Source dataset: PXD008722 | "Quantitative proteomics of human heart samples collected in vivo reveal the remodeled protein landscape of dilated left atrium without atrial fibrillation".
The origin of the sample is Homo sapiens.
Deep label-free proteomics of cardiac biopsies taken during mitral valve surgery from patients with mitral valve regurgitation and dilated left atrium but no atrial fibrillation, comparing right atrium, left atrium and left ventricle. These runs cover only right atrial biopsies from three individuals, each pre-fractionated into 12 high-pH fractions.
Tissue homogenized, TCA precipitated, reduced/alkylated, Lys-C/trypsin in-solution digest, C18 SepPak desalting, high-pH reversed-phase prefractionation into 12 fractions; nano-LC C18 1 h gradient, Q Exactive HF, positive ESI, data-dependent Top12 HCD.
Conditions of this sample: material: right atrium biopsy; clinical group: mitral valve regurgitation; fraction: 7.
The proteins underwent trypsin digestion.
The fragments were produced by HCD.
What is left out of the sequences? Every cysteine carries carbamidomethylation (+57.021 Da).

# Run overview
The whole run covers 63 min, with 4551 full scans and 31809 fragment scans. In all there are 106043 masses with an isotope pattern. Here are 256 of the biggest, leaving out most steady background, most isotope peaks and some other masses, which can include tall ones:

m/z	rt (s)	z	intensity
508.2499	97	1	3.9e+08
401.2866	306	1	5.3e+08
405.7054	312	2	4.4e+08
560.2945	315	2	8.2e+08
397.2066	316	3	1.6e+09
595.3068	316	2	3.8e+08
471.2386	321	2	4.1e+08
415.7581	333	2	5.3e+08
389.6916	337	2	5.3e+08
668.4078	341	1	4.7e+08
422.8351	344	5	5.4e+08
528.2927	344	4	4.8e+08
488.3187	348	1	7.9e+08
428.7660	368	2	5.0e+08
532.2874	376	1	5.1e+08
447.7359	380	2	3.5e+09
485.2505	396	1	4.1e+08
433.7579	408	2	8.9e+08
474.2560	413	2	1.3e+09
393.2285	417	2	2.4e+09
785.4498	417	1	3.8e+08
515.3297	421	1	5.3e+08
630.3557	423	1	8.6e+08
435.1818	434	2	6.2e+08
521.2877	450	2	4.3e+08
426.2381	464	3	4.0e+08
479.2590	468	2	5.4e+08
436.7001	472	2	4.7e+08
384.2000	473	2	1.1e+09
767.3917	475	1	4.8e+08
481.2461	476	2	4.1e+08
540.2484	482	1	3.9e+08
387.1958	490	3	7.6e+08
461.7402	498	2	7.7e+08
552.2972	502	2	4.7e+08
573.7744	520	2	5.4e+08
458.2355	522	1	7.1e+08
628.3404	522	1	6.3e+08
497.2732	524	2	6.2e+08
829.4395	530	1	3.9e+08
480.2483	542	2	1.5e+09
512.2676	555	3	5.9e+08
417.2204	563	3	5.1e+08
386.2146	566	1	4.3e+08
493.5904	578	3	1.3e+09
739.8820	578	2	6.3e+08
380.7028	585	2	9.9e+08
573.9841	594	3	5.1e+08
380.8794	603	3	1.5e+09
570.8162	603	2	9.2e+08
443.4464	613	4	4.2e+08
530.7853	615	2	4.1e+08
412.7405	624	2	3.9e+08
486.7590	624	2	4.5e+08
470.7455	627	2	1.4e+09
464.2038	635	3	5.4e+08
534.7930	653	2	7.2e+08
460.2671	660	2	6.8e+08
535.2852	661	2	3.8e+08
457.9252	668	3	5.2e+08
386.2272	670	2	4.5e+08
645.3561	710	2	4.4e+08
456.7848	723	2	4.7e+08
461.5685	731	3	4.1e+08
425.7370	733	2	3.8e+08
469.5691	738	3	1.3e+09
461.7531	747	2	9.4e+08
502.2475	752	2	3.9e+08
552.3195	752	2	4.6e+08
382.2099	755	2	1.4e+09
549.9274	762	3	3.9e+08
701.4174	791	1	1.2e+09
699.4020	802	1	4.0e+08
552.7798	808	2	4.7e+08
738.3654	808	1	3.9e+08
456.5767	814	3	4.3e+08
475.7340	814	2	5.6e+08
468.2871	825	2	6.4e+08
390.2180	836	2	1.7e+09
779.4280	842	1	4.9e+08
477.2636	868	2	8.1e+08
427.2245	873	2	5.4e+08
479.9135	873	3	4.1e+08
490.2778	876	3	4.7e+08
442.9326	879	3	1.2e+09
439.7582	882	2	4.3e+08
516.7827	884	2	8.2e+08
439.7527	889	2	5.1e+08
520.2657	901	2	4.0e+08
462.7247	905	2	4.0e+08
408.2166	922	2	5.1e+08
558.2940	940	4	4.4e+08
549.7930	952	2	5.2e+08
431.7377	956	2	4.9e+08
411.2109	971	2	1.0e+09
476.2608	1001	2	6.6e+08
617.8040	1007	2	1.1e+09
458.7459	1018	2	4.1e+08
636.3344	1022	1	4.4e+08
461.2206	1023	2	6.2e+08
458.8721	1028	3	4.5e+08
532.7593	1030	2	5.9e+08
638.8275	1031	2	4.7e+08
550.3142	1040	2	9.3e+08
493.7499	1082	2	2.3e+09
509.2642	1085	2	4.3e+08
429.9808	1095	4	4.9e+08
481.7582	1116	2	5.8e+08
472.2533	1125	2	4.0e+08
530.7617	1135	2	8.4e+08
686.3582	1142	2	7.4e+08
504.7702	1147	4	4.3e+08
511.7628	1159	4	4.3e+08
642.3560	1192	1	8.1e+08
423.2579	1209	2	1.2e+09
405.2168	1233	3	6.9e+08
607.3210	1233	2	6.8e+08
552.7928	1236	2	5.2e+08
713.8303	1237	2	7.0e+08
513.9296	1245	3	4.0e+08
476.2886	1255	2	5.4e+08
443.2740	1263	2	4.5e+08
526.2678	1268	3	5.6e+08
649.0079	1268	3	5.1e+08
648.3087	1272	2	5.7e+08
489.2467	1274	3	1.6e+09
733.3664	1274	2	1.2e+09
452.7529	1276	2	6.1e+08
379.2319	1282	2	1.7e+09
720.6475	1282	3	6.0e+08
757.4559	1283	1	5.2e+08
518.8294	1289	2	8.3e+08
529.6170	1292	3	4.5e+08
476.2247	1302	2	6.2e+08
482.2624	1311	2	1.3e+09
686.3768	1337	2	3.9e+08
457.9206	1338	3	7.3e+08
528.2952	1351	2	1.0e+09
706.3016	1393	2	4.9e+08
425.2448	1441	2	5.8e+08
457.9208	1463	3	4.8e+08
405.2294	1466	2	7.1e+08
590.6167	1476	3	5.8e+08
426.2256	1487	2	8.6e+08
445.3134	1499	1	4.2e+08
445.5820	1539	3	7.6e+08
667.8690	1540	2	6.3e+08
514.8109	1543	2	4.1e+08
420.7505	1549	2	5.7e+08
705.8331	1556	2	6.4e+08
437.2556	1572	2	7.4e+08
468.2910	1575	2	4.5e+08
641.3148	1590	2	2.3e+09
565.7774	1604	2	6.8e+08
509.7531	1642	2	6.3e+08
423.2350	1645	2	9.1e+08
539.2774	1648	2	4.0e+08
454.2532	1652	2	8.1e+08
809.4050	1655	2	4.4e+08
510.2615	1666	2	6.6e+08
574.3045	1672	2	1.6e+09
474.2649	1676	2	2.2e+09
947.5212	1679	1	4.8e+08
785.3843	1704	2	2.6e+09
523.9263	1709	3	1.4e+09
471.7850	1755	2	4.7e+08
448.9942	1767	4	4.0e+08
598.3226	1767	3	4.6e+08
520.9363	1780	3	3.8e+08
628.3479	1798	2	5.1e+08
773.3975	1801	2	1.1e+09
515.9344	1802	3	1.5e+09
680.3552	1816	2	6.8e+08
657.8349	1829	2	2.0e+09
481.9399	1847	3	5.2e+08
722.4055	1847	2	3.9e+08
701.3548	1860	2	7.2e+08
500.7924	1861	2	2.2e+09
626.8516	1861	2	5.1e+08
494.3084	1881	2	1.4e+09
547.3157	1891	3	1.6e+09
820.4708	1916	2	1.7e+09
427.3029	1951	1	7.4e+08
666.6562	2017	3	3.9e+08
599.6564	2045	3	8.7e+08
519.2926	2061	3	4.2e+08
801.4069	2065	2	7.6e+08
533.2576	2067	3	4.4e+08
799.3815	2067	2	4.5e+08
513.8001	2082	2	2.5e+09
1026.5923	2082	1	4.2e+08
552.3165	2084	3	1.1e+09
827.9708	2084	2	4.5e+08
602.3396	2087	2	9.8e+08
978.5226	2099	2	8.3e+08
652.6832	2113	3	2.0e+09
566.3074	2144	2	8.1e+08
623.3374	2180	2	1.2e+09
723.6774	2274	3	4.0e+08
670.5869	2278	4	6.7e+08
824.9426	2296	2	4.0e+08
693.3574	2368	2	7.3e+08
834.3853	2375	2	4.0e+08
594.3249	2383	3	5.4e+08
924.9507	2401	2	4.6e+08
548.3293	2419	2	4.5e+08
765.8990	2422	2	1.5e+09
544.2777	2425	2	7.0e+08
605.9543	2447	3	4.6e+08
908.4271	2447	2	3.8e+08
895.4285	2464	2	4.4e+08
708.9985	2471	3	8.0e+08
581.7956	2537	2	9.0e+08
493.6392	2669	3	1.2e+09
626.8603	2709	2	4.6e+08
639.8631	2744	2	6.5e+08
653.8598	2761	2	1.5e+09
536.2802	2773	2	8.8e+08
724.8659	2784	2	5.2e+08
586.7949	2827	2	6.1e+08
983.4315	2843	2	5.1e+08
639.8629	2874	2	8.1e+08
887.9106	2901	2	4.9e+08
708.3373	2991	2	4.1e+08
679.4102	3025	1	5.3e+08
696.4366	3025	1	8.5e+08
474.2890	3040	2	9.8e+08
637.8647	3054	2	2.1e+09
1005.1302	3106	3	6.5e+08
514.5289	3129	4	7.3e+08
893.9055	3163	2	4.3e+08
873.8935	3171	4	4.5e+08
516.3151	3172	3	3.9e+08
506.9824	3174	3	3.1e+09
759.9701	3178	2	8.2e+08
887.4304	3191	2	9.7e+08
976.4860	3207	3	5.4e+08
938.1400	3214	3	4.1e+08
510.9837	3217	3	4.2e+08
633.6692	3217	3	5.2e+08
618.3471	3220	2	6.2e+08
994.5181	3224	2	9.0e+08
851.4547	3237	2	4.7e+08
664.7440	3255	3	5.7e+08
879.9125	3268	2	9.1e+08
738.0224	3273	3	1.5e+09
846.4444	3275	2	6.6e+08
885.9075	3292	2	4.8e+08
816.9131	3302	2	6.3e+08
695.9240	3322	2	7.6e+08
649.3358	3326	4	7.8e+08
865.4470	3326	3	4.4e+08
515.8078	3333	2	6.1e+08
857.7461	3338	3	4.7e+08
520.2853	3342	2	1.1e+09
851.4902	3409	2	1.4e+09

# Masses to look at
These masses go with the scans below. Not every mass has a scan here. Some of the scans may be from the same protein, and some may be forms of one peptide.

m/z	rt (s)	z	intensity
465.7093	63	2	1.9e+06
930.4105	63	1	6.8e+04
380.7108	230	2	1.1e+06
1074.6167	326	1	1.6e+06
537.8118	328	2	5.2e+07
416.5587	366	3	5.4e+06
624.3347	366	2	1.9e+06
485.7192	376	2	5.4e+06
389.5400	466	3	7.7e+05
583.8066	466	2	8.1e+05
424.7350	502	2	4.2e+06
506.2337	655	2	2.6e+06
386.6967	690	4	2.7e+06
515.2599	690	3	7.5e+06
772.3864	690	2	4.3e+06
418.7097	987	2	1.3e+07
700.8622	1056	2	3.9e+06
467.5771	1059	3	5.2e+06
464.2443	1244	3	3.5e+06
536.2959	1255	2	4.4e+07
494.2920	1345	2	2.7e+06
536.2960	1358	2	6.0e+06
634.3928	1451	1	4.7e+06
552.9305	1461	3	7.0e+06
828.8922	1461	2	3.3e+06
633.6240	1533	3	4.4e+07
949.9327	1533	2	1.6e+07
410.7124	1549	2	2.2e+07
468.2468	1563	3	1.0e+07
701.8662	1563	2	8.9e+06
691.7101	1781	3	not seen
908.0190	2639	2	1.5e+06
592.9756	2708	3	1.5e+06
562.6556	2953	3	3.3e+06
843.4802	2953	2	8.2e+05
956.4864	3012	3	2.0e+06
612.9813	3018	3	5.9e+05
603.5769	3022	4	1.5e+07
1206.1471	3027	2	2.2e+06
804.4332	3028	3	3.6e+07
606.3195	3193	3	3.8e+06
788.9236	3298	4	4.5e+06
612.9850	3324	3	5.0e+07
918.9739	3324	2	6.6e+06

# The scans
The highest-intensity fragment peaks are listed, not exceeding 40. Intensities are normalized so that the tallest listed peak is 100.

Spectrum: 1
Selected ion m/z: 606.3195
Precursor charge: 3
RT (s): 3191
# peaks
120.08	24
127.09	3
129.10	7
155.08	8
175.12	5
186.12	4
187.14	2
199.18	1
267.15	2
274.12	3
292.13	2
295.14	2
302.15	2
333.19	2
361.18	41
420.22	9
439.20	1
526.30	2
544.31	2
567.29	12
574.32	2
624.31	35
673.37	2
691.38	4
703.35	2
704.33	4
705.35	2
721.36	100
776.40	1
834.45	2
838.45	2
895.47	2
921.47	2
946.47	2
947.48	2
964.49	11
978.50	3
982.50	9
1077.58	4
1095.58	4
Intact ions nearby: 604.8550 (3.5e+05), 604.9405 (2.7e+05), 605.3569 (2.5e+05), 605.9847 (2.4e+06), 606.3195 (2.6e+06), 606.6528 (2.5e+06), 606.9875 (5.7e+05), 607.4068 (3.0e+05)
Top hit: GKTLGSFFGSLPGFSSAR picked at isotope +1 (confident, 99%)
What each peak is: y7 (721.36) | y7^2 (361.18) | y6 (624.31) | immonium F (120.08) | y5 (567.29) | b10-H2O (964.49) | y4 (420.22) | b10 (982.50) | internal PG (155.08) | y1 (175.12) | b11 (1095.58) | b2 (186.12) | b7 (691.38) | y7-NH3 (704.33) | b11-H2O (1077.58) | y10 (978.50) | internal PG-CO (127.09) | internal GSF-H2O (274.12) | b7-H2O (673.37) | b9 (895.47) | b8 (838.45) | internal PGF (302.15) | internal FF-CO (267.15) | y8 (834.45) | b6 (544.31) | internal GSF (292.13) | y7-H2O (703.35) | internal FF (295.14) | y3 (333.19) | b6-H2O (526.30) | y9 (921.47) | internal GSFF (439.20)

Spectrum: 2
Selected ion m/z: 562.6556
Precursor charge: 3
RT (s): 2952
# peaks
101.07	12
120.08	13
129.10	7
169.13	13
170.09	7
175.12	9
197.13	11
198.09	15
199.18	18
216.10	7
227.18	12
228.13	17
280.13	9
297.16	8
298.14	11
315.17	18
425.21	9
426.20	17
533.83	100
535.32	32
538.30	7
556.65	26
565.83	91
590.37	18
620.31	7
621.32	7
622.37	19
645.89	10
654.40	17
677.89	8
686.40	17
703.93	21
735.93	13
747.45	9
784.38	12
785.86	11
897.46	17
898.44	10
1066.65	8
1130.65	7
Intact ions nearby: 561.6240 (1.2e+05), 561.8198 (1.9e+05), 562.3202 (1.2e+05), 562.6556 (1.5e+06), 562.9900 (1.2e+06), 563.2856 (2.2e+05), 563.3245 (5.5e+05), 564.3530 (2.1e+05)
Top hit: QSVQIPVFVM(+15.99)IRPR (fairly confident, 90%)
What each peak is: y9-CH4SO^2 (533.83) | y9^2 (565.83) | prec-H2O^3 (556.65) | y12-CH4SO^2 (703.93) | y10^2 (622.37) | b3 (315.17) | y10-CH4SO^2 (590.37) | y11-CH4SO^2 (654.40) | internal VQ (228.13) | y11^2 (686.40) | b4-NH3 (426.20) | b2-H2O (198.09) | y12^2 (735.93) | immonium F (120.08) | internal PV-CO (169.13) | a1 (101.07) | internal PV (197.13) | b3-NH3 (298.14) | b4-H2O (425.21) | y1 (175.12) | y9-CH4SO (1066.65) | b3-H2O (297.16) | y11-NH3^2 (677.89) | b2 (216.10) | y9 (1130.65) | b5-H2O (538.30)

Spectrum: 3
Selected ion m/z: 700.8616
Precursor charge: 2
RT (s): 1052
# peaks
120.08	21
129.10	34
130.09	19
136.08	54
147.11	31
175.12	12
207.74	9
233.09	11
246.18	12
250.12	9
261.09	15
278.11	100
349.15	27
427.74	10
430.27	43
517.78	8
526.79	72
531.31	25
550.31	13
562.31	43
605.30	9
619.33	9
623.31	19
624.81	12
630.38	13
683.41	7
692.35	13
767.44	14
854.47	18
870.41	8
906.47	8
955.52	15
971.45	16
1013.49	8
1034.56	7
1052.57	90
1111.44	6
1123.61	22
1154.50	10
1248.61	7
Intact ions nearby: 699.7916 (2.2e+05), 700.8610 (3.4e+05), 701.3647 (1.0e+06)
Top hit: YNAPTSHVTPSVK (confident, 99%)
What each peak is: b2 (278.11) | y10 (1052.57) | y10^2 (526.79) | immonium Y (136.08) | y4 (430.27) | y11^2 (562.31) | y1-H2O (129.10) | y1 (147.11) | b3 (349.15) | y5 (531.31) | y11 (1123.61) | y1-NH3 (130.09) | internal PTSHVT (623.31) | y8 (854.47) | b9 (971.45) | b2-NH3 (261.09) | y9 (955.52) | y7 (767.44) | y6 (630.38) | prec-NH3^2 (692.35) | y2 (246.18) | y8^2 (427.74) | y12^2 (619.33) | a2 (250.12) | b8 (870.41) | y10-H2O^2 (517.78) | y10-H2O (1034.56)

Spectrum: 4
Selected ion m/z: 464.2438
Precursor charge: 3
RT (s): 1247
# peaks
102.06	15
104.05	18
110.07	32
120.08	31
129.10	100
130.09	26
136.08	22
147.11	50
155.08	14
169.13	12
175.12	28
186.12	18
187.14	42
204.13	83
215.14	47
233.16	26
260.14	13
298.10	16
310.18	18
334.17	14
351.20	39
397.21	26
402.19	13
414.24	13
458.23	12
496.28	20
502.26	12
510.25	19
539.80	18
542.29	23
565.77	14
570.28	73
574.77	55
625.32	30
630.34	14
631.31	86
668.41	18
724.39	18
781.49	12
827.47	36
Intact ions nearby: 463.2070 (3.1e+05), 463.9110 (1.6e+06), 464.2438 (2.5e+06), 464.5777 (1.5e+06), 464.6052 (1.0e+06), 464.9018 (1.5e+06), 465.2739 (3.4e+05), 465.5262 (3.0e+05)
Top hit: MNRPAPVEVSYK (confident, 99%)
What each peak is: y1-H2O (129.10) | b5 (570.28) | y1 (147.11) | y5 (625.32) | y3 (397.21) | y1-NH3 (130.09) | a5 (542.29) | immonium Y (136.08) | y4 (496.28) | immonium M (104.05) | y2 (310.18) | y6 (724.39) | immonium E (102.06) | b6^2 (334.17) | y11^2 (630.34) | b3 (402.19)

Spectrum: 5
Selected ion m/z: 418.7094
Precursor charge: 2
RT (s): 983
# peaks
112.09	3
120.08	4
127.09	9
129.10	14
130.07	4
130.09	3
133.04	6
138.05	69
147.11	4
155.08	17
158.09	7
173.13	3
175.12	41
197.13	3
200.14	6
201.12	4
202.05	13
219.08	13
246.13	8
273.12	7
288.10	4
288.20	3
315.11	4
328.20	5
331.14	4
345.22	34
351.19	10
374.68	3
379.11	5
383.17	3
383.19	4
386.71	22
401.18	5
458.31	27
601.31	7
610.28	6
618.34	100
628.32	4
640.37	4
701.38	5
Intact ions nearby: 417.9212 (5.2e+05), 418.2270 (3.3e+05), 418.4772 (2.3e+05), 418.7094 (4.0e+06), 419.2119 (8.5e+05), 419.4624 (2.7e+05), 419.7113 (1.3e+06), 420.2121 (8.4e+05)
Top hit: AM(+15.99)CIGLR (confident, 99%)
What each peak is: y5 (618.34) | y1 (175.12) | y3 (345.22) | y4 (458.31) | prec-CH4SO^2 (386.71) | b2-CH4SO (155.08) | b2 (219.08) | y6-CH4SO^2 (351.19) | y1-NH3 (158.09) | y5-NH3 (601.31) | immonium C(cam) (133.04) | y3-NH3 (328.20) | y6-CH4SO (701.38) | b3 (379.11) | internal CIG (331.14) | y6^2 (383.19) | b3-CH4SO (315.11) | y2 (288.20) | immonium R-NH3 (112.09) | y6-NH3^2 (374.68)

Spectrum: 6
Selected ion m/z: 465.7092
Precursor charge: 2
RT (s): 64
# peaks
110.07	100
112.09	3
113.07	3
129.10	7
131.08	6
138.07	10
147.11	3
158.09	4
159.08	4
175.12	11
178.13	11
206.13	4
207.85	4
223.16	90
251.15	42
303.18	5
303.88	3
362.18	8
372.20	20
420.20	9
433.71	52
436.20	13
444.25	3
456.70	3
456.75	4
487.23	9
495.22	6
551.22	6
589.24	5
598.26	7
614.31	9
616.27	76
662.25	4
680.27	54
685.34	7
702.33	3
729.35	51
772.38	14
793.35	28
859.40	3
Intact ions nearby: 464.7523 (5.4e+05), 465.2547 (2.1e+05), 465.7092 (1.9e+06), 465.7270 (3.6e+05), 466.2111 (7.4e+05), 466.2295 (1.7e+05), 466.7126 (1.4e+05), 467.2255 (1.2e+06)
Top hit: HIEDGM(+15.99)GR (confident, 99%)
What each peak is: immonium H (110.07) | a2 (223.16) | y6-CH4SO (616.27) | y6 (680.27) | prec-CH4SO^2 (433.71) | y7-CH4SO (729.35) | b2 (251.15) | y7 (793.35) | y4-CH4SO (372.20) | y4 (436.20) | y1 (175.12) | y5-CH4SO (487.23) | b3-H2O (362.18) | y5 (551.22) | b4 (495.22) | y1-NH3 (158.09) | y6-H2O (662.25) | immonium R-NH3 (112.09) | prec-H2O^2 (456.70)

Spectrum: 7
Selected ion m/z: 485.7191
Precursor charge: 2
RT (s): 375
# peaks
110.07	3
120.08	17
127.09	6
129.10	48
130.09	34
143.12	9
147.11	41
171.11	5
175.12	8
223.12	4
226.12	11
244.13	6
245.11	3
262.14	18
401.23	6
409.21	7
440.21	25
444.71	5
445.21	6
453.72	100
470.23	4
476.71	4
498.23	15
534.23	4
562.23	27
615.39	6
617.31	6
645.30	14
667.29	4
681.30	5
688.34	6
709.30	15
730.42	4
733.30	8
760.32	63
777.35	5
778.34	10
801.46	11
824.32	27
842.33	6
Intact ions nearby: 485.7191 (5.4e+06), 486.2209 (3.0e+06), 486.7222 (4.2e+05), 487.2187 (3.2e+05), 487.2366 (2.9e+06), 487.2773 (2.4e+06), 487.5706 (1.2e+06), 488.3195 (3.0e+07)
Top hit: M(+15.99)REEFDK (confident, 99%)
What each peak is: prec-CH4SO^2 (453.72) | b6-CH4SO (760.32) | y1-H2O (129.10) | y1 (147.11) | y1-NH3 (130.09) | b6 (824.32) | b4 (562.23) | y2 (262.14) | immonium F (120.08) | b4-CH4SO (498.23) | b5 (709.30) | b5-CH4SO (645.30) | y3 (409.21) | y2-H2O (244.13) | a5 (681.30) | prec-H2O^2 (476.71) | y5 (667.29) | a4 (534.23) | y2-NH3 (245.11)

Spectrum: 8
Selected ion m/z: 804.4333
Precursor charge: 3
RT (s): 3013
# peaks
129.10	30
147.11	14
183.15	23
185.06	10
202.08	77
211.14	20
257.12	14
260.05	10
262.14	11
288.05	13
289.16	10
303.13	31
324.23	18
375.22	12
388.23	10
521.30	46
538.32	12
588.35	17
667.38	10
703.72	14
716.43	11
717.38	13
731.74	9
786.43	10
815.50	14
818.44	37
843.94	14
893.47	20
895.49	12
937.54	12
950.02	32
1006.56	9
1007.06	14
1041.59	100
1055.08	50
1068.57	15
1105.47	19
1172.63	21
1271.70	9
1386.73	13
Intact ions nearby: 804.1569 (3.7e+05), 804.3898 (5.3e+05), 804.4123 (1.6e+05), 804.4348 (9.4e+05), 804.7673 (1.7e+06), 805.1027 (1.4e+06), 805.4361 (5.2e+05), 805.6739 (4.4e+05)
Top hit: SNTPILVDGKDVMPEVNKVLDK (confident, 99%)
What each peak is: y9 (1041.59) | b2 (202.08) | y19^2 (1055.08) | y9^2 (521.30) | y17^2 (950.02) | b3 (303.13) | y1-H2O (129.10) | internal PI-CO (183.15) | y10 (1172.63) | y16^2 (893.47) | internal PI (211.14) | internal PIL (324.23) | y1 (147.11) | y19^3 (703.72) | y15^2 (843.94) | y7 (815.50) | y18^2 iso1 (1007.06) | y12 (1386.73) | internal PILVD (538.32) | y3 (375.22) | y6 (716.43) | y2 (262.14) | y14^2 (786.43) | internal PEVNKV (667.38) | b2-NH3 (185.06) | y11 (1271.70) | y18^2 (1006.56)

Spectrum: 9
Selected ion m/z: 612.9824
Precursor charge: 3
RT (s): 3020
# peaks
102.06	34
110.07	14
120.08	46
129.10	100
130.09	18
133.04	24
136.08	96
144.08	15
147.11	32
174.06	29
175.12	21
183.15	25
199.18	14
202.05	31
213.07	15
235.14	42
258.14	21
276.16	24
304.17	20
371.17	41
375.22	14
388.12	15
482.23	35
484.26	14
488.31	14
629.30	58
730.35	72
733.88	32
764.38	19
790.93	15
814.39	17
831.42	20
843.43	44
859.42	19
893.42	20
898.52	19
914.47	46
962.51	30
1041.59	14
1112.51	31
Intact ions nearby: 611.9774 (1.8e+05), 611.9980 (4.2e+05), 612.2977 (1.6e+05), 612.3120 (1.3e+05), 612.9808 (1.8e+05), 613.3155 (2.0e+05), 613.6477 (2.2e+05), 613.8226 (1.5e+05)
Top hit: W(+31.99)LIKEELEEM(+15.99)LVEK (fairly confident, 90%)
What each peak is: y1-H2O (129.10) | immonium E (102.06) | y1 (147.11) | y2 (276.16) | y2-H2O (258.14) | a2 (304.17) | y7 (893.42) | b6 (831.42) | y6 (764.38) | y1-NH3 (130.09) | b6-NH3 (814.39) | y3 (375.22) | y4 (488.31)

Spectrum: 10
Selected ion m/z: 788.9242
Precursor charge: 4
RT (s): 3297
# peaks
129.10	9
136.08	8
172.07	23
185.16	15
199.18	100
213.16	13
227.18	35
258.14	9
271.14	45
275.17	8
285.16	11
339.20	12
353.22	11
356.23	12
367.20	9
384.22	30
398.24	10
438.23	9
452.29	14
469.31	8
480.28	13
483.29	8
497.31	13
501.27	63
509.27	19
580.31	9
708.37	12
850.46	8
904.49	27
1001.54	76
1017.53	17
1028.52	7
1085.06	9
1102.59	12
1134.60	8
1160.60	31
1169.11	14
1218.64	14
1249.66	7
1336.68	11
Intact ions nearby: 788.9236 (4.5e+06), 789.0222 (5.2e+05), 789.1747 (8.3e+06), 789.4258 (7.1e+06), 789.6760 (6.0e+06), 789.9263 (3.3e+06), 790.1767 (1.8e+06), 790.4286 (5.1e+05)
Top hit: unknown

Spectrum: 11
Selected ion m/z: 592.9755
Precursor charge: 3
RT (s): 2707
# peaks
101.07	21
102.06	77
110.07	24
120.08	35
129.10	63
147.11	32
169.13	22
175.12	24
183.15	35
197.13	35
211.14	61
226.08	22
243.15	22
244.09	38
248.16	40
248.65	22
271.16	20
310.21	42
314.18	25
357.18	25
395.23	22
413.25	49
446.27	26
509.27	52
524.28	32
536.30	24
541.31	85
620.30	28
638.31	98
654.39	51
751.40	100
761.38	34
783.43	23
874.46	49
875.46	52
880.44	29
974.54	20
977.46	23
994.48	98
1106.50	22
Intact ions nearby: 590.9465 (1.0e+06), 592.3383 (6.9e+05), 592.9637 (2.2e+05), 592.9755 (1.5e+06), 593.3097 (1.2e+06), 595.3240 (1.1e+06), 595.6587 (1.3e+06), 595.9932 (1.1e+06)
Top hit: NKAVQLENELENFTK (confident, 99%)
What each peak is: y6 (751.40) | y5 (638.31) | y8 (994.48) | b5 (541.31) | immonium E (102.06) | y1-H2O (129.10) | y4 (509.27) | b6 (654.39) | b4 (413.25) | y2 (248.16) | internal EN (244.09) | immonium F (120.08) | y1 (147.11) | b5-NH3 (524.28) | y7 (880.44) | y5-H2O (620.30) | b3 (314.18) | internal LEN (357.18) | y8-NH3 (977.46) | b7 (783.43) | y3 (395.23) | internal EN-H2O (226.08) | y9-NH3 (1106.50) | b2 (243.15) | immonium Q (101.07) | b5^2 (271.16)

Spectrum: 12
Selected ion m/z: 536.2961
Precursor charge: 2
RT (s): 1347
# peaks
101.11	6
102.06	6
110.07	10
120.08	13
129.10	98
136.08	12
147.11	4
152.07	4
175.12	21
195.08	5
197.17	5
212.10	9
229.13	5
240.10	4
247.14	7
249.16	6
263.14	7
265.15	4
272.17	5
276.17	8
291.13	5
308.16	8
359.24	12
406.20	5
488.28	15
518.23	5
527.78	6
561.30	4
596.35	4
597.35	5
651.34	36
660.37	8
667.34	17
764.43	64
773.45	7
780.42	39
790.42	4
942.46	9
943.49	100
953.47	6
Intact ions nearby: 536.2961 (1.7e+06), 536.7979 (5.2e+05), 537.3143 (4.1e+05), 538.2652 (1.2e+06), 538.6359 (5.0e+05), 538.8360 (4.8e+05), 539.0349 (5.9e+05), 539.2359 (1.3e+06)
Top hit: KYDLSKW(+3.99)K (doubtful, 25%)
What each peak is: y7 (943.49) | y1-H2O (129.10) | y6 (780.42) | immonium Y (136.08) | a1 (101.11) | prec-NH3^2 (527.78) | y1 (147.11)

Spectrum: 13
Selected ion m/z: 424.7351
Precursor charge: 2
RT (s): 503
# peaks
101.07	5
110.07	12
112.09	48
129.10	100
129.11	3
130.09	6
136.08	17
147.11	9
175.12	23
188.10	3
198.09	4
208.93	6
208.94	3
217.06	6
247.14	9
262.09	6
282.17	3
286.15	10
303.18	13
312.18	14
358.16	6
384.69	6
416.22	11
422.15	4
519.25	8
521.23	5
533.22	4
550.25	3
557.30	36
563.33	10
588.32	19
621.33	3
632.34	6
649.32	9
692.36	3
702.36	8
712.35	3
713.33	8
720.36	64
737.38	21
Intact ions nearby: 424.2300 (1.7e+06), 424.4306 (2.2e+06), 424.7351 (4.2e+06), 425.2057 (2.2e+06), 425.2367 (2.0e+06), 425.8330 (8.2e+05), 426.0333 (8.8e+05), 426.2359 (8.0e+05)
Top hit: KAP(+15.99)FQNK (tentative, 45%); KYGDIPR (doubtful, 10%); KLQAM(+15.99)NK (doubtful, 5%)
The evidence is split between these peptides.
What each peak is, assuming the first: y1-H2O (129.10) | y6 (720.36) | b5 (588.32) | prec-NH3^2 (416.22) | b5-NH3^2 (286.15) | y5 (649.32) | y1 (147.11) | y4-NH3 (519.25) | b6 (702.36) | y1-NH3 (130.09) | immonium Q (101.07)

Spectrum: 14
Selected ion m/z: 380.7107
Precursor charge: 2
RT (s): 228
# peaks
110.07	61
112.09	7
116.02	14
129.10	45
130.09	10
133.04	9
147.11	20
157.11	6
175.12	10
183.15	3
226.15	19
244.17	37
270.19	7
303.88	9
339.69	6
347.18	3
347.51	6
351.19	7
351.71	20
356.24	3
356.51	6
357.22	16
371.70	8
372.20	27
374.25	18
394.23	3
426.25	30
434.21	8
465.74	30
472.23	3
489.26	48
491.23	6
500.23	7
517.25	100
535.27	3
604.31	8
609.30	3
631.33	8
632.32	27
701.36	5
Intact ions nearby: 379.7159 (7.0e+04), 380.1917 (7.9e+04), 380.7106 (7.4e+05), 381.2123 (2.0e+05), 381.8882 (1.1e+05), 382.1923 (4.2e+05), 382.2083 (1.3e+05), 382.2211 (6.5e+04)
Top hit: VGRM(+15.99)GPK (fairly confident, 90%)
What each peak is: b5 (517.25) | a5 (489.26) | a2 (129.10) | y2 (244.17) | prec-NH3^2 (372.20) | y1 (147.11) | y2-H2O (226.15) | y1-NH3 (130.09) | y5 (604.31) | prec-H2O^2 (371.70) | immonium R-NH3 (112.09) | b5-NH3 (500.23)

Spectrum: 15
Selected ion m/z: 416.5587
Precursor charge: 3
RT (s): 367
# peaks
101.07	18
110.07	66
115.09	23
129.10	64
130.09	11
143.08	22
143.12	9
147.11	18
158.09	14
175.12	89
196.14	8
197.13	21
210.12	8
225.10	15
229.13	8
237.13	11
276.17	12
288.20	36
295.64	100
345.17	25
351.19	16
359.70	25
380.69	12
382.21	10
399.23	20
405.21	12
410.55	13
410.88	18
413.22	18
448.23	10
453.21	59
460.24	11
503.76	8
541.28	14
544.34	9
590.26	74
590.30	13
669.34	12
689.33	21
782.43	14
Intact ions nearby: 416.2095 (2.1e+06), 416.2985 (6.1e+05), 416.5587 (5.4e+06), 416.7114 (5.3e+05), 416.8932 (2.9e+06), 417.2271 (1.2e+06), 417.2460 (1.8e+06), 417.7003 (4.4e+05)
Top hit: QLSHLQQHTR (confident, 99%)
What each peak is: y1 (175.12) | immonium H (110.07) | prec-NH3^3 (410.88) | a1 (101.07) | y3 (413.22) | y4 (541.28) | y1-NH3 (158.09) | y6 (782.43) | prec-H2O^3 (410.55) | y5 (669.34) | y2 (276.17) | y7^2 (460.24) | b4-H2O (448.23) | y8^2 (503.76)

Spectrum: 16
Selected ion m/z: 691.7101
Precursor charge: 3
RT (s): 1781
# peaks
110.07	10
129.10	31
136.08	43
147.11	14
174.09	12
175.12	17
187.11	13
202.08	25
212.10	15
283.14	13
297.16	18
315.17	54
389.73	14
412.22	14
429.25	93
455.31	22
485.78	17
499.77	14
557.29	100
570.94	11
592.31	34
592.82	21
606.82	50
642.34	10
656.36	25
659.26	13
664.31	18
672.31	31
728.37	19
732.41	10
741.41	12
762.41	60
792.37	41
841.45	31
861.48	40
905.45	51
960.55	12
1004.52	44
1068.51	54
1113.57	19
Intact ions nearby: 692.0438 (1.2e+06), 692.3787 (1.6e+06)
Top hit: ARVKPPEGYDVVAVYPNAK (confident, 99%)
What each peak is: b10^2 (557.29) | y4 (429.25) | y7 (762.41) | y3-NH3 (315.17) | b11^2 (606.82) | immonium Y (136.08) | y8 (861.48) | y5 (592.31) | y1-H2O (129.10) | b12^2 (656.36) | b4 (455.31) | b10 (1113.57) | internal PN (212.10) | b7^2 (389.73) | y1 (147.11) | y4-NH3 (412.22) | b9^2 (499.77) | internal PPEGYD (659.26) | internal PNA (283.14) | b14^2 (741.41) | y9 (960.55) | b14-H2O^2 (732.41)

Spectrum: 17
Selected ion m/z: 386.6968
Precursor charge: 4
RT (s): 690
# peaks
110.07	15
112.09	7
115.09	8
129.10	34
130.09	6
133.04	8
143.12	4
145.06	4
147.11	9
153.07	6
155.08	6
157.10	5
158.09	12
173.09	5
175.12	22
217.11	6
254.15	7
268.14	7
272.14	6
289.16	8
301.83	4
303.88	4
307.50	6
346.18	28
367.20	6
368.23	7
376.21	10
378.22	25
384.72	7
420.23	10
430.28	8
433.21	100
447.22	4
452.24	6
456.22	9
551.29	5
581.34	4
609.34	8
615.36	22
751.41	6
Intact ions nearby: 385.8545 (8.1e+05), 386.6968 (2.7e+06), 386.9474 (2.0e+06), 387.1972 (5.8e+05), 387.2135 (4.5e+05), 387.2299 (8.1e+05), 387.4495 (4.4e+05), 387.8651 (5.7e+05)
Top hit: LGKHDVTCTVSGGGR (confident, 99%)
What each peak is: y5 (433.21) | y4 (346.18) | y1 (175.12) | immonium H (110.07) | y1-NH3 (158.09) | b7^2 (376.21) | b8^2 (456.22) | y3 (289.16) | immonium C(cam) (133.04) | immonium R-NH3 (112.09) | b7 (751.41) | y5^2 (217.11) | y3-NH3 (272.14) | b7-H2O^2 (367.20) | b5 (551.29) | internal SG (145.06) | b8-H2O^2 (447.22) | a2 (143.12)

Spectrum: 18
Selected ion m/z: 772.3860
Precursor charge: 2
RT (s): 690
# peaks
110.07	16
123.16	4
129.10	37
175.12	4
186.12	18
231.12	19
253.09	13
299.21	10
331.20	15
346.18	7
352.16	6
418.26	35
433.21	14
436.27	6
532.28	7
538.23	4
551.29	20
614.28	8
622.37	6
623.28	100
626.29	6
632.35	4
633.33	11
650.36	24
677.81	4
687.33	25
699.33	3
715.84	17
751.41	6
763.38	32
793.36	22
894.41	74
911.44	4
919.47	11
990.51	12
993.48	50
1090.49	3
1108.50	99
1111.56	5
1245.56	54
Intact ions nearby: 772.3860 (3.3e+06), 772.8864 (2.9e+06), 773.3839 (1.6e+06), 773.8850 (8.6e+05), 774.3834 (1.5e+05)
Same neutral mass as scan 17, at another charge and at about the same time. The peaks in common include scan 17's b5, b7, y1, y4 and y5.
Top hit: LGKHDVTCTVSGGGR (confident, 99%)
What each peak is: y12^2 (623.28) | y11 (1108.50) | y9 (894.41) | y12 (1245.56) | y10 (993.48) | b4-H2O (418.26) | prec-H2O^2 (763.38) | y13^2 (687.33) | b6 (650.36) | y8 (793.36) | b5 (551.29) | internal GK (186.12) | y14^2 (715.84) | immonium H (110.07) | y5 (433.21) | internal HD (253.09) | y7 (633.33) | b3 (299.21) | y12-H2O^2 (614.28) | y6 (532.28) | y4 (346.18) | b7 (751.41) | b4 (436.27) | a6 (622.37) | internal HDV (352.16) | b10 (1111.56) | b8 (911.44) | b6-H2O (632.35) | y1 (175.12) | y11-H2O (1090.49)

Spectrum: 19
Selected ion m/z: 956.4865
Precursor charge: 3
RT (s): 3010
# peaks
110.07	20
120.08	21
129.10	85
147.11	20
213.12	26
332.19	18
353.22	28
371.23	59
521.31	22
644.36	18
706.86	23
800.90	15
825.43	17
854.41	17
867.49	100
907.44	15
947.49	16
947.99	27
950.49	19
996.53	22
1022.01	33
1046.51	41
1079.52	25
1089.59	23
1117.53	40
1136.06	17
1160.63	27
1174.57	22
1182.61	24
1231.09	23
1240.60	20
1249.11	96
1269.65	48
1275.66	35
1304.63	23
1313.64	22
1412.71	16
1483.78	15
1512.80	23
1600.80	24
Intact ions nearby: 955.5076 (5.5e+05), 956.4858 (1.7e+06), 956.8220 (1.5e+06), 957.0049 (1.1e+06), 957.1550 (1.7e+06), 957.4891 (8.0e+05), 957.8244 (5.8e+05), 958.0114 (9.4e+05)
Top hit: KIEPELDGSAQVTSHDASTN(-17.03)GLINFIK (leaning, 70%)
What each peak is: y24^2 (1249.11) | y1-H2O (129.10) | b3 (371.23) | b22^2 (1117.53) | y12 (1275.66) | y20^2 (1022.01) | b3-H2O (353.22) | y11 (1160.63) | y21^2 (1079.52) | y15 (1600.80) | y10 (1089.59) | b24^2 (1231.09) | y13^2 (706.86) | b25^2 (1304.63) | y25^2 (1313.64) | y4 (521.31) | immonium F (120.08) | immonium H (110.07) | y24-NH3^2 (1240.60) | y1 (147.11) | prec-H2O^3 (950.49) | y22^2 (1136.06) | b16^2 (854.41) | b7 (825.43) | y13 (1412.71) | y15^2 (800.90)

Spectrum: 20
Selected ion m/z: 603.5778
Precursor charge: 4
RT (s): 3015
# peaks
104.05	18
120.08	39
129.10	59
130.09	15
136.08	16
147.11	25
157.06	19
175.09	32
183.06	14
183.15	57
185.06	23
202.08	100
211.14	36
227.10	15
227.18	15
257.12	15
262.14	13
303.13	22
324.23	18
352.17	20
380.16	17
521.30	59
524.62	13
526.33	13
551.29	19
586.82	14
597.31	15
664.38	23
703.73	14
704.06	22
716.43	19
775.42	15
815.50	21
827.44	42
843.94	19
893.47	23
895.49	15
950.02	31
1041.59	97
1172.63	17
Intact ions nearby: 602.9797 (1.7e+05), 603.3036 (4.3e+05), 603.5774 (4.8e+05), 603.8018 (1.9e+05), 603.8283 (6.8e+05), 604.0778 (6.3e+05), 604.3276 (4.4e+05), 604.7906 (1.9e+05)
Same neutral mass as scan 8, in a different charge state and at about the same time. Recurring here: that scan's y7, y9, y9^2, y10, y15^2, y16^2, y17^2 and y19^3.
Top hit: SNTPILVDGKDVMPEVNKVLDK (confident, 99%)
What each peak is: b2 (202.08) | y9 (1041.59) | y9^2 (521.30) | y1-H2O (129.10) | internal PI-CO (183.15) | internal PI (211.14) | y17^2 (950.02) | y1 (147.11) | y16^2 (893.47) | b2-NH3 (185.06) | b3 (303.13) | y19^3 iso1 (704.06) | y7 (815.50) | y15^2 (843.94) | y6 (716.43) | immonium M (104.05) | internal PIL (324.23) | y10 (1172.63) | internal IL (227.18) | internal PE (227.10) | y1-NH3 (130.09) | y21^3 (775.42) | y10^2 (586.82) | y19^3 (703.73) | y2 (262.14) | y14^3 (524.62)

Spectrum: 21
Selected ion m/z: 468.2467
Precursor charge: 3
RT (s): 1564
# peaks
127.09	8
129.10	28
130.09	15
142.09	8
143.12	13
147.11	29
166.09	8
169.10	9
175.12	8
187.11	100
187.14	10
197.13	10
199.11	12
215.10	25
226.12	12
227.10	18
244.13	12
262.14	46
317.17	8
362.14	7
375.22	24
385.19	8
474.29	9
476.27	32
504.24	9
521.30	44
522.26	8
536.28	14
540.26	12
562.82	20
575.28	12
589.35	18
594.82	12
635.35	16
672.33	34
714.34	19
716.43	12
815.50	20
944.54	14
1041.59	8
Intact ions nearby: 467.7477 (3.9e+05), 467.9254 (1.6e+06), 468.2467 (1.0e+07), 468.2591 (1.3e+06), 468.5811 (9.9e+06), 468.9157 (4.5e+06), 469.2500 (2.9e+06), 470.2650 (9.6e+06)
Compared with scan 8, the neutral mass is about 1008.56 Da lighter. Recurring here: that scan's y1, y2, y3, y6, y7, y9 and y9^2.
Top hit: DVM(+15.99)PEVNKVLDK (confident, 99%)
What each peak is: a2 (187.11) | y2 (262.14) | y9^2 (521.30) | y1 (147.11) | y1-H2O (129.10) | b2 (215.10) | y3 (375.22) | y7 (815.50) | y10-CH4SO^2 (562.82) | internal PE (227.10) | y11-H2O^2 (635.35) | y1-NH3 (130.09) | y8 (944.54) | y6 (716.43) | internal PE-CO (199.11) | y10^2 (594.82) | y2-H2O (244.13) | y4 (474.29) | y9 (1041.59) | b3 (362.14)
Probably co-isolated: GIHVEVPPAEAER, charge 3, m/z 468.58; its peaks: y1 (175.12) | y4 (504.24) | b5 (536.28) | y5 (575.28) | y6 (672.33)

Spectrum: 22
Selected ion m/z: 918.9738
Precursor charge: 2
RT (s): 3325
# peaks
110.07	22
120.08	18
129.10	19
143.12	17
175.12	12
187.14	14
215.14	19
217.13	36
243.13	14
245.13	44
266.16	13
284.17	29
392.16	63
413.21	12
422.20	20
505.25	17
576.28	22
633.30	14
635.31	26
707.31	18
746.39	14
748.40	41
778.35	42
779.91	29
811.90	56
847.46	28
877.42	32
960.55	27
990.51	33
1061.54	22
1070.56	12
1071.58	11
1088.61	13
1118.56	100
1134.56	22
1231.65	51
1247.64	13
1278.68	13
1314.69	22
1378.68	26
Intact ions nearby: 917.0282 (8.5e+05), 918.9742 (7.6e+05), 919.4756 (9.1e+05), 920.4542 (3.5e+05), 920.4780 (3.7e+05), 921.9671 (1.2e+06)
Top hit: LTPFM(+15.99)LGALVAMYEHK (confident, 99%)
What each peak is: y10 (1118.56) | internal PFM(+15.99) (392.16) | y14^2 (811.90) | y11 (1231.65) | internal PF (245.13) | y6 (778.35) | internal PF-CO (217.13) | y8 (990.51) | y7 (877.42) | y2 (284.17) | y14-CH4SO^2 (779.91) | y12 (1378.68) | y9 (1061.54) | y12-CH4SO (1314.69) | y4 (576.28) | immonium H (110.07) | b2 (215.14) | y1-H2O (129.10) | y5 (707.31) | immonium F (120.08) | internal PFM(+15.99)L (505.25) | internal PFM(+15.99)LGA (633.30) | a2 (187.14) | y2-H2O (266.16) | y3 (413.21)

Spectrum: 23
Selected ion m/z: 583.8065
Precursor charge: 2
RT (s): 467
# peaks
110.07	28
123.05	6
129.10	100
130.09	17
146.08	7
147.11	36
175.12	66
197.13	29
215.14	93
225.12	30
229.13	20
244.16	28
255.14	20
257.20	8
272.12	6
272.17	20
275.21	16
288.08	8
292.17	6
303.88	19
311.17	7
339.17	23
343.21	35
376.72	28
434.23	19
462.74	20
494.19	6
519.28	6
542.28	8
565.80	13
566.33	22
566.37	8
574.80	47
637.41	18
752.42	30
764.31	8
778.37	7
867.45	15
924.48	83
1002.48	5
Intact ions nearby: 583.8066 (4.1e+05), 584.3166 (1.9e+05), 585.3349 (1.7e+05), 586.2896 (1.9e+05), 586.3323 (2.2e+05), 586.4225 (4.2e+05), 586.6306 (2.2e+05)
Top hit: ELGN(+0.98)DAYKKK (confident, 99%)
What each peak is: y1-H2O (129.10) | a2 (215.14) | y8 (924.48) | prec-H2O^2 (574.80) | y1 (147.11) | b2-H2O (225.12) | y6 (752.42) | y6^2 (376.72) | y8^2 (462.74) | y7^2 (434.23) | y5 (637.41) | y1-NH3 (130.09) | y2 (275.21) | y7 (867.45) | internal GN(+0.98)D (288.08) | b7 (764.31) | y2-H2O (257.20) | y4 (566.37) | internal YK (292.17) | y9^2 (519.28) | b9-H2O (1002.48)

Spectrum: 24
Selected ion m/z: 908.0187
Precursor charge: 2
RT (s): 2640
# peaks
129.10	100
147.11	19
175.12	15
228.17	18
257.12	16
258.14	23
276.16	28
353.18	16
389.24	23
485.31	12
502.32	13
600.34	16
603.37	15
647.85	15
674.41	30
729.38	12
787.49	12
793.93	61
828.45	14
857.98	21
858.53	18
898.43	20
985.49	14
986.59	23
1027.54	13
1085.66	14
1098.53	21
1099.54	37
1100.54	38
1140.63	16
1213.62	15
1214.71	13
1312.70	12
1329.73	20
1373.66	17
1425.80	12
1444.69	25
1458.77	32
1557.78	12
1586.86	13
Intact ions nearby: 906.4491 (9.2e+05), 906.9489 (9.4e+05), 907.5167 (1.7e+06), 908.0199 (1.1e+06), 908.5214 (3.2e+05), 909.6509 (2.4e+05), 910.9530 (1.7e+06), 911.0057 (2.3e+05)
Top hit: none found

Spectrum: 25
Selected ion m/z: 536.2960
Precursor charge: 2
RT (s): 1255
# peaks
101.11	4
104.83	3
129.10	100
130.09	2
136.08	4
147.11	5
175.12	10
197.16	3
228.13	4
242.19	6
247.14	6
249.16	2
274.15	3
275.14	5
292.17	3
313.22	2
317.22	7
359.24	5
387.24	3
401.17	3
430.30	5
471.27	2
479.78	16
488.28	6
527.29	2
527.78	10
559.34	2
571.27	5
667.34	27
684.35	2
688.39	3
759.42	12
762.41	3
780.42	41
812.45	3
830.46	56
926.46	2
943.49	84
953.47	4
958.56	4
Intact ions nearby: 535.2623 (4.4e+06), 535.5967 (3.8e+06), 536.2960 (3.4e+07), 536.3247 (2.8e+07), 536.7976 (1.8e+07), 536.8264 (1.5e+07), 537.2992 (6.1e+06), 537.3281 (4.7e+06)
Top hit: KYDLSKW(+3.99)K (doubtful, 30%); KYYEVKNK (doubtful, 25%); KYLDSKW(+3.99)K (doubtful, 5%)
What each peak is, assuming the first: y1-H2O (129.10) | y7 (943.49) | y6 (780.42) | prec-NH3^2 (527.78) | y1 (147.11) | b2-NH3 (275.14) | a1 (101.11) | immonium Y (136.08) | b2 (292.17) | y6-H2O (762.41) | b2-H2O (274.15) | y1-NH3 (130.09) | y7-NH3 (926.46) | prec-H2O^2 (527.29)

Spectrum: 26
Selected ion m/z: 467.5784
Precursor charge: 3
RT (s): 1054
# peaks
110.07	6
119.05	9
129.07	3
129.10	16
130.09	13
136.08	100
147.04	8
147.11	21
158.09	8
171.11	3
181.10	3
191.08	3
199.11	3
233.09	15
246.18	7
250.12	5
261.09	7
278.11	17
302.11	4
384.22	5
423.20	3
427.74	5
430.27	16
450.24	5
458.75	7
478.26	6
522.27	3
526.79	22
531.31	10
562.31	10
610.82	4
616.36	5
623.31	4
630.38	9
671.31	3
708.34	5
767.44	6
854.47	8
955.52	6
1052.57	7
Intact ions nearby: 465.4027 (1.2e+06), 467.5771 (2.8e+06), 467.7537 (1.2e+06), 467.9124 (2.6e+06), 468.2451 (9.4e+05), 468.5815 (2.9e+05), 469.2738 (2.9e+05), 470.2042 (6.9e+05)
The same neutral mass as scan 3, at another charge and at about the same time. Recurring here: scan 3's y6, y7, y8, y8^2, y9, y10, y10^2 and y11^2.
Top hit: YNAPTSHVTPSVK (confident, 99%)
What each peak is: immonium Y (136.08) | y10^2 (526.79) | y1 (147.11) | b2 (278.11) | y4 (430.27) | y1-H2O (129.10) | y1-NH3 (130.09) | y11^2 (562.31) | y5 (531.31) | y6 (630.38) | y8 (854.47) | b2-NH3 (261.09) | y2 (246.18) | y10 (1052.57) | y9 (955.52) | y7 (767.44) | immonium H (110.07) | y9^2 (478.26) | y8^2 (427.74) | y7^2 (384.22) | a2 (250.12) | y12-NH3^2 (610.82) | internal PTSHVT (623.31) | internal PTSHV (522.27) | internal PTSH (423.20) | internal PT-CO (171.11) | internal PT (199.11) | internal PT-H2O (181.10)

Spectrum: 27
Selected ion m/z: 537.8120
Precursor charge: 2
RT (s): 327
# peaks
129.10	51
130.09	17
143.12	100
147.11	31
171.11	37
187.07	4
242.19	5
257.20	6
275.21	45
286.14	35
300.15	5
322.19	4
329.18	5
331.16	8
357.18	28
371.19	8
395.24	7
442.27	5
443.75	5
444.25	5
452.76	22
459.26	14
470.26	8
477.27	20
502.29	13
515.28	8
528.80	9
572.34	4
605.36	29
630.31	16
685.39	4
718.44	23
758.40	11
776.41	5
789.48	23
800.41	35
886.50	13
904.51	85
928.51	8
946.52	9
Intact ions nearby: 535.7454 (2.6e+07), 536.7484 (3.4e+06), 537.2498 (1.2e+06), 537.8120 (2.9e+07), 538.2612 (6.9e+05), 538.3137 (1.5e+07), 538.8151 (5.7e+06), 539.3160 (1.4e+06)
Top hit: AVDALKSDKK (confident, 99%)
What each peak is: a2 (143.12) | y8 (904.51) | y1-H2O (129.10) | y2 (275.21) | b2 (171.11) | b3 (286.14) | b8 (800.41) | y1 (147.11) | y5 (605.36) | b4 (357.18) | y7 (789.48) | y6 (718.44) | y8^2 (452.76) | y4 (477.27) | y1-NH3 (130.09) | y4-H2O (459.26) | y9^2 (502.29) | y8-H2O (886.50) | prec-H2O^2 (528.80) | b5 (470.26) | internal KSD (331.16) | b9 (928.51) | y7^2 (395.24) | y2-H2O (257.20) | internal LK (242.19) | a4 (329.18) | a5 (442.27) | y8-H2O^2 (443.75) | internal DAL (300.15) | y8-NH3^2 (444.25) | b7 (685.39) | internal DA (187.07)

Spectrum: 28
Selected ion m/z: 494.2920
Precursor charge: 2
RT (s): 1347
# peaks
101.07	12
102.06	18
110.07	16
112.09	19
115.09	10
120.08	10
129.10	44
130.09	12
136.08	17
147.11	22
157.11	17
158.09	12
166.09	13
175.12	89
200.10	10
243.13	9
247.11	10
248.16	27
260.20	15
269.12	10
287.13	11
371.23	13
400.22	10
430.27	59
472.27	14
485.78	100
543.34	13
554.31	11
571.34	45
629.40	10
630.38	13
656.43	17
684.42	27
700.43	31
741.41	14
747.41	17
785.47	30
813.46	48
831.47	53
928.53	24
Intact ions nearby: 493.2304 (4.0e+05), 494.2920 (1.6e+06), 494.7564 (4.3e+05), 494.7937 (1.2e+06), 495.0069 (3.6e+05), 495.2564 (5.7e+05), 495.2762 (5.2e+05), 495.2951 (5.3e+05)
Top hit: RMALVLER (confident, 99%)
What each peak is: prec-NH3^2 (485.78) | y1 (175.12) | y7 (831.47) | b7 (813.46) | b5 (571.34) | y6 (700.43) | a7 (785.47) | b6 (684.42) | immonium R-NH3 (112.09) | immonium E (102.06) | y1-H2O (157.11) | a6 (656.43) | b4 (472.27) | a5 (543.34) | y1-NH3 (158.09) | b5-NH3 (554.31) | y2-NH3 (287.13) | y5 (629.40) | y3-NH3 (400.22)

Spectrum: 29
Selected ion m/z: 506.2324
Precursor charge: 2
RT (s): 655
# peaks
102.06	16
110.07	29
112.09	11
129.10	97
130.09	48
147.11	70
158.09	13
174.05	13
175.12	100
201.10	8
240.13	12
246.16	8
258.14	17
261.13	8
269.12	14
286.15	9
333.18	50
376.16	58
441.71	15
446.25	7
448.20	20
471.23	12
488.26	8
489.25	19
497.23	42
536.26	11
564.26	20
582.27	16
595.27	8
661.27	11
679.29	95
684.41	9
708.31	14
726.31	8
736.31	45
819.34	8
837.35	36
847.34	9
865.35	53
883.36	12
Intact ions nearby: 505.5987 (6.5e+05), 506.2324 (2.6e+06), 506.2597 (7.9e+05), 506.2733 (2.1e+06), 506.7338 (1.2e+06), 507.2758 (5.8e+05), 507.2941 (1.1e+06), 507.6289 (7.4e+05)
Top hit: ERMFN(+0.98)GEK (confident, 99%)
What each peak is: y1-H2O (129.10) | b5 (679.29) | y1 (147.11) | b7 (865.35) | y3 (333.18) | y1-NH3 (130.09) | b6 (736.31) | prec-H2O^2 (497.23) | a7 (837.35) | b4 (564.26) | y4 (448.20) | y2-H2O (258.14) | a1 (102.06) | y7^2 (441.71) | b2-NH3 (269.12) | a6 (708.31) | b5-H2O (661.27) | a4 (536.26) | immonium R-NH3 (112.09) | b7-H2O (847.34) | b2 (286.15) | y5 (595.27) | y6 (726.31)

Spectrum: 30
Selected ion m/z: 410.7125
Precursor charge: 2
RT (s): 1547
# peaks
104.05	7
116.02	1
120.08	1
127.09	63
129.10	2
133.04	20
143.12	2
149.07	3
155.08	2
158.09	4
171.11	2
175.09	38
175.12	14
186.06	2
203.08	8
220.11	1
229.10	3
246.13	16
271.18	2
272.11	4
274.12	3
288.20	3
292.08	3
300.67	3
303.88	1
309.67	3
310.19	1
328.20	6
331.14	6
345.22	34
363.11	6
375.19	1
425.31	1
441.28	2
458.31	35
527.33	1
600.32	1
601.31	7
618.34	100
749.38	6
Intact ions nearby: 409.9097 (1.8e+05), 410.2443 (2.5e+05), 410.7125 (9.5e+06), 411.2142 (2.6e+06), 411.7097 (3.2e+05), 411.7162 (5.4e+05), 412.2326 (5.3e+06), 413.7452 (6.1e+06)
Compared with scan 5, the neutral mass is about 15.99 Da lighter. Recurring here: scan 5's y1, y2, y3, y4 and y5. Shifted by that mass, divided by the ion's charge: that scan's b2 to 203.08, b3 to 363.11, y6^2 to 375.19.
Top hit: AMCIGLR (confident, 99%)
What each peak is: y5 (618.34) | a2 (175.09) | y4 (458.31) | y3 (345.22) | immonium C(cam) (133.04) | internal CI-CO (246.13) | y1 (175.12) | b2 (203.08) | immonium M (104.05) | y5-NH3 (601.31) | y6 (749.38) | internal CIG (331.14) | y3-NH3 (328.20) | b3 (363.11) | y1-NH3 (158.09) | internal CI (274.12) | internal MC (292.08) | y5^2 (309.67) | y2 (288.20) | y4-NH3 (441.28) | internal IG-CO (143.12) | y2-NH3 (271.18) | internal IG (171.11) | y6^2 (375.19)

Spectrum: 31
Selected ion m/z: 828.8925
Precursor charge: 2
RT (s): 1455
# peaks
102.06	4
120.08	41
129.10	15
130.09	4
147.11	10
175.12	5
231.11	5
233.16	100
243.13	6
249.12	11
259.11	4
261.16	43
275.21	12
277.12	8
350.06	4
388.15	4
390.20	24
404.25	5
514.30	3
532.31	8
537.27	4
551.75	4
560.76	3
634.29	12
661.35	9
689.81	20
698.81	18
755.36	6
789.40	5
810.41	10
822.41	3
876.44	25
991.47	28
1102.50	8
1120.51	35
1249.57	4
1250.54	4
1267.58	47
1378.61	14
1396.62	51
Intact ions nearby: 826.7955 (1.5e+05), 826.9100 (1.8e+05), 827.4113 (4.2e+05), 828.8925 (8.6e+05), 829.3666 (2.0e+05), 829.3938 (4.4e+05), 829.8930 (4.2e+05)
Top hit: FIEFEDSQEQEKK (confident, 99%)
What each peak is: a2 (233.16) | y11 (1396.62) | y10 (1267.58) | b2 (261.16) | immonium F (120.08) | y9 (1120.51) | y8 (991.47) | y7 (876.44) | b3 (390.20) | y11-H2O^2 (689.81) | y11^2 (698.81) | y1-H2O (129.10) | y11-H2O (1378.61) | y2 (275.21) | y10^2 (634.29) | internal EF-CO (249.12) | y1 (147.11) | y5 (661.35) | internal EF (277.12) | y4 (532.31) | y9-H2O (1102.50) | y12^2 (755.36) | internal IE (243.13) | y3 (404.25) | y6 (789.40) | y10-NH3 (1250.54) | internal EF-H2O (259.11) | y10-H2O (1249.57) | y1-NH3 (130.09) | b4 (537.27) | y9-H2O^2 (551.75) | immonium E (102.06) | y4-H2O (514.30) | y9^2 (560.76)

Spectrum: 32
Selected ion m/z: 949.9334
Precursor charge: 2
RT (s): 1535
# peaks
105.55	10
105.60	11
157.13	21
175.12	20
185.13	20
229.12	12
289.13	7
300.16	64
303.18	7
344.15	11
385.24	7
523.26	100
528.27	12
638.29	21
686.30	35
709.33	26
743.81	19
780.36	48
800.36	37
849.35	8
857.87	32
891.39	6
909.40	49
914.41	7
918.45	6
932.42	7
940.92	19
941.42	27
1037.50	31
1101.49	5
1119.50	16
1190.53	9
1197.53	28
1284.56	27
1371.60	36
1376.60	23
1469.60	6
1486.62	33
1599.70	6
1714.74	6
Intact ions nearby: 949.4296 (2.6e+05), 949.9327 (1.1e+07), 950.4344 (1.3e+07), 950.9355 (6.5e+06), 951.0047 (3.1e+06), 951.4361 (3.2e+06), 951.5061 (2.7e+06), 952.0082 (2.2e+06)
Top hit: ALDLDSSCKEAADGYQR (confident, 99%)
What each peak is: y4 (523.26) | b3 (300.16) | y8 (909.40) | y7 (780.36) | y14^2 (800.36) | y12 (1371.60) | y12^2 (686.30) | y13 (1486.62) | y15^2 (857.87) | y9 (1037.50) | y10 (1197.53) | prec-NH3^2 (941.42) | y11 (1284.56) | y6 (709.33) | b13 (1376.60) | y5 (638.29) | a2 (157.13) | y1 (175.12) | b2 (185.13) | y13^2 (743.81) | prec-H2O^2 (940.92) | b10 (1119.50) | internal LD (229.12) | b5 (528.27) | internal DLD (344.15) | b11 (1190.53) | y15-NH3^2 (849.35) | y16^2 (914.41) | y2 (303.18) | internal CK (289.13) | y15 (1714.74) | y8-H2O (891.39) | y14 (1599.70) | y13-NH3 (1469.60) | b10-H2O (1101.49)

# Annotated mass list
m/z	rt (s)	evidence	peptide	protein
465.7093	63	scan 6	HIEDGM(+15.99)GR	MFN1
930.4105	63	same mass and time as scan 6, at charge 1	HIEDGM(+15.99)GR	MFN1
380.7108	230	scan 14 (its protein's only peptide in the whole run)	VGRM(+15.99)GPK	COLEC10 (rests on one peptide)
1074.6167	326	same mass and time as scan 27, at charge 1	AVDALKSDKK	AUH
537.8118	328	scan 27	AVDALKSDKK	AUH
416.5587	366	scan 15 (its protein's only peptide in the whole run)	QLSHLQQHTR	ZNF384 (or a close relative) (rests on one peptide)
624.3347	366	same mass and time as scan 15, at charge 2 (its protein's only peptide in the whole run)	QLSHLQQHTR	ZNF384 (or a close relative) (rests on one peptide)
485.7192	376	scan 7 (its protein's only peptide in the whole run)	M(+15.99)REEFDK	NUDT21 (rests on one peptide)
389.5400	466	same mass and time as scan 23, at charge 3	ELGN(+0.98)DAYKKK	STIP1
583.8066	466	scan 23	ELGN(+0.98)DAYKKK	STIP1
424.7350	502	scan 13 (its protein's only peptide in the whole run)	KAP(+15.99)FQNK (only a guess)	ZFR, if the peptide is right (rests on one peptide)
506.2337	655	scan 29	ERMFN(+0.98)GEK	GPI
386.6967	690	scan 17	LGKHDVTCTVSGGGR	MRPS9
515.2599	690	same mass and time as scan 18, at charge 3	LGKHDVTCTVSGGGR	MRPS9
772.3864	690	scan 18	LGKHDVTCTVSGGGR	MRPS9
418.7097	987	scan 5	AM(+15.99)CIGLR	ADPRH (or a close relative)
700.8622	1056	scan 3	YNAPTSHVTPSVK	SPAG9
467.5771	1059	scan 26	YNAPTSHVTPSVK	SPAG9
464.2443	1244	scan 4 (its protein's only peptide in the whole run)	MNRPAPVEVSYK	PTP4A3 (rests on one peptide)
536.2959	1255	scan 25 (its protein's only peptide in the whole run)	KYDLSKW(+3.99)K (only a guess)	MYO6, if the peptide is right (rests on one peptide)
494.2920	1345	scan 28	RMALVLER	TKFC
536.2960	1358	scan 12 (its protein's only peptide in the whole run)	KYDLSKW(+3.99)K (only a guess)	MYO6, if the peptide is right (rests on one peptide)
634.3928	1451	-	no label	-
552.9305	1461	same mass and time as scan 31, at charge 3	FIEFEDSQEQEKK	SPAG9
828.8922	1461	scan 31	FIEFEDSQEQEKK	SPAG9
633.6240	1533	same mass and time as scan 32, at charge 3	ALDLDSSCKEAADGYQR	STIP1
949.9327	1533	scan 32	ALDLDSSCKEAADGYQR	STIP1
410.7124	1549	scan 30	AMCIGLR	ADPRH (or a close relative)
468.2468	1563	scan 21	DVM(+15.99)PEVNKVLDK	GPI
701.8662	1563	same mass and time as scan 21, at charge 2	DVM(+15.99)PEVNKVLDK	GPI
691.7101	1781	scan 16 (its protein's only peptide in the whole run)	ARVKPPEGYDVVAVYPNAK	PDLIM4 (rests on one peptide)
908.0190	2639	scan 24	no label	-
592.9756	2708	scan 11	NKAVQLENELENFTK	MFN1
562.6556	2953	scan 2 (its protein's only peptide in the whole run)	QSVQIPVFVM(+15.99)IRPR	CUTC (rests on one peptide)
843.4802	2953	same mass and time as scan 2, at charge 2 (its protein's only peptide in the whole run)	QSVQIPVFVM(+15.99)IRPR	CUTC (rests on one peptide)
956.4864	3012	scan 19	KIEPELDGSAQVTSHDASTN(-17.03)GLINFIK (uncertain)	GPI, if the peptide is right
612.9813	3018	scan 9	W(+31.99)LIKEELEEM(+15.99)LVEK	MRPS9
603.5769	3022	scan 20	SNTPILVDGKDVMPEVNKVLDK	GPI
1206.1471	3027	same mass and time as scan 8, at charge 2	SNTPILVDGKDVMPEVNKVLDK	GPI
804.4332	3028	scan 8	SNTPILVDGKDVMPEVNKVLDK	GPI
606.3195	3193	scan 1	GKTLGSFFGSLPGFSSAR picked at isotope +1	PLIN4
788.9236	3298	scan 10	no label	-
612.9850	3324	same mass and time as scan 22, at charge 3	LTPFM(+15.99)LGALVAMYEHK	GPI
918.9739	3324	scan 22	LTPFM(+15.99)LGALVAMYEHK	GPI

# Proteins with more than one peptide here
- Scans 3, 26 and 31: 2 peptides of C-Jun-amino-terminal kinase-interacting protein 4 (SPAG9, O60271). These scans cover residues 103-115 and 578-590 of its 1321 residues.
- Scans 6 and 11: 2 peptides of Mitofusin-1 (MFN1, Q8IWA4). These scans cover residues 448-455 and 717-731 of its 741 residues.
- Scans 8, 20, 21, 22 and 29: 4 peptides of Glucose-6-phosphate isomerase (GPI, P06744). These scans cover residues 82-89, 107-128 and 482-497 of its 558 residues. Scan 19 may belong here too.
- Scans 9, 17 and 18: 2 peptides of Small ribosomal subunit protein uS9m (MRPS9, P82933). These scans cover residues 199-212 and 323-337 of its 396 residues.
- Scans 23 and 32: 2 peptides of Stress-induced-phosphoprotein 1 (STIP1, P31948). These scans cover residues 230-239 and 454-470 of its 543 residues.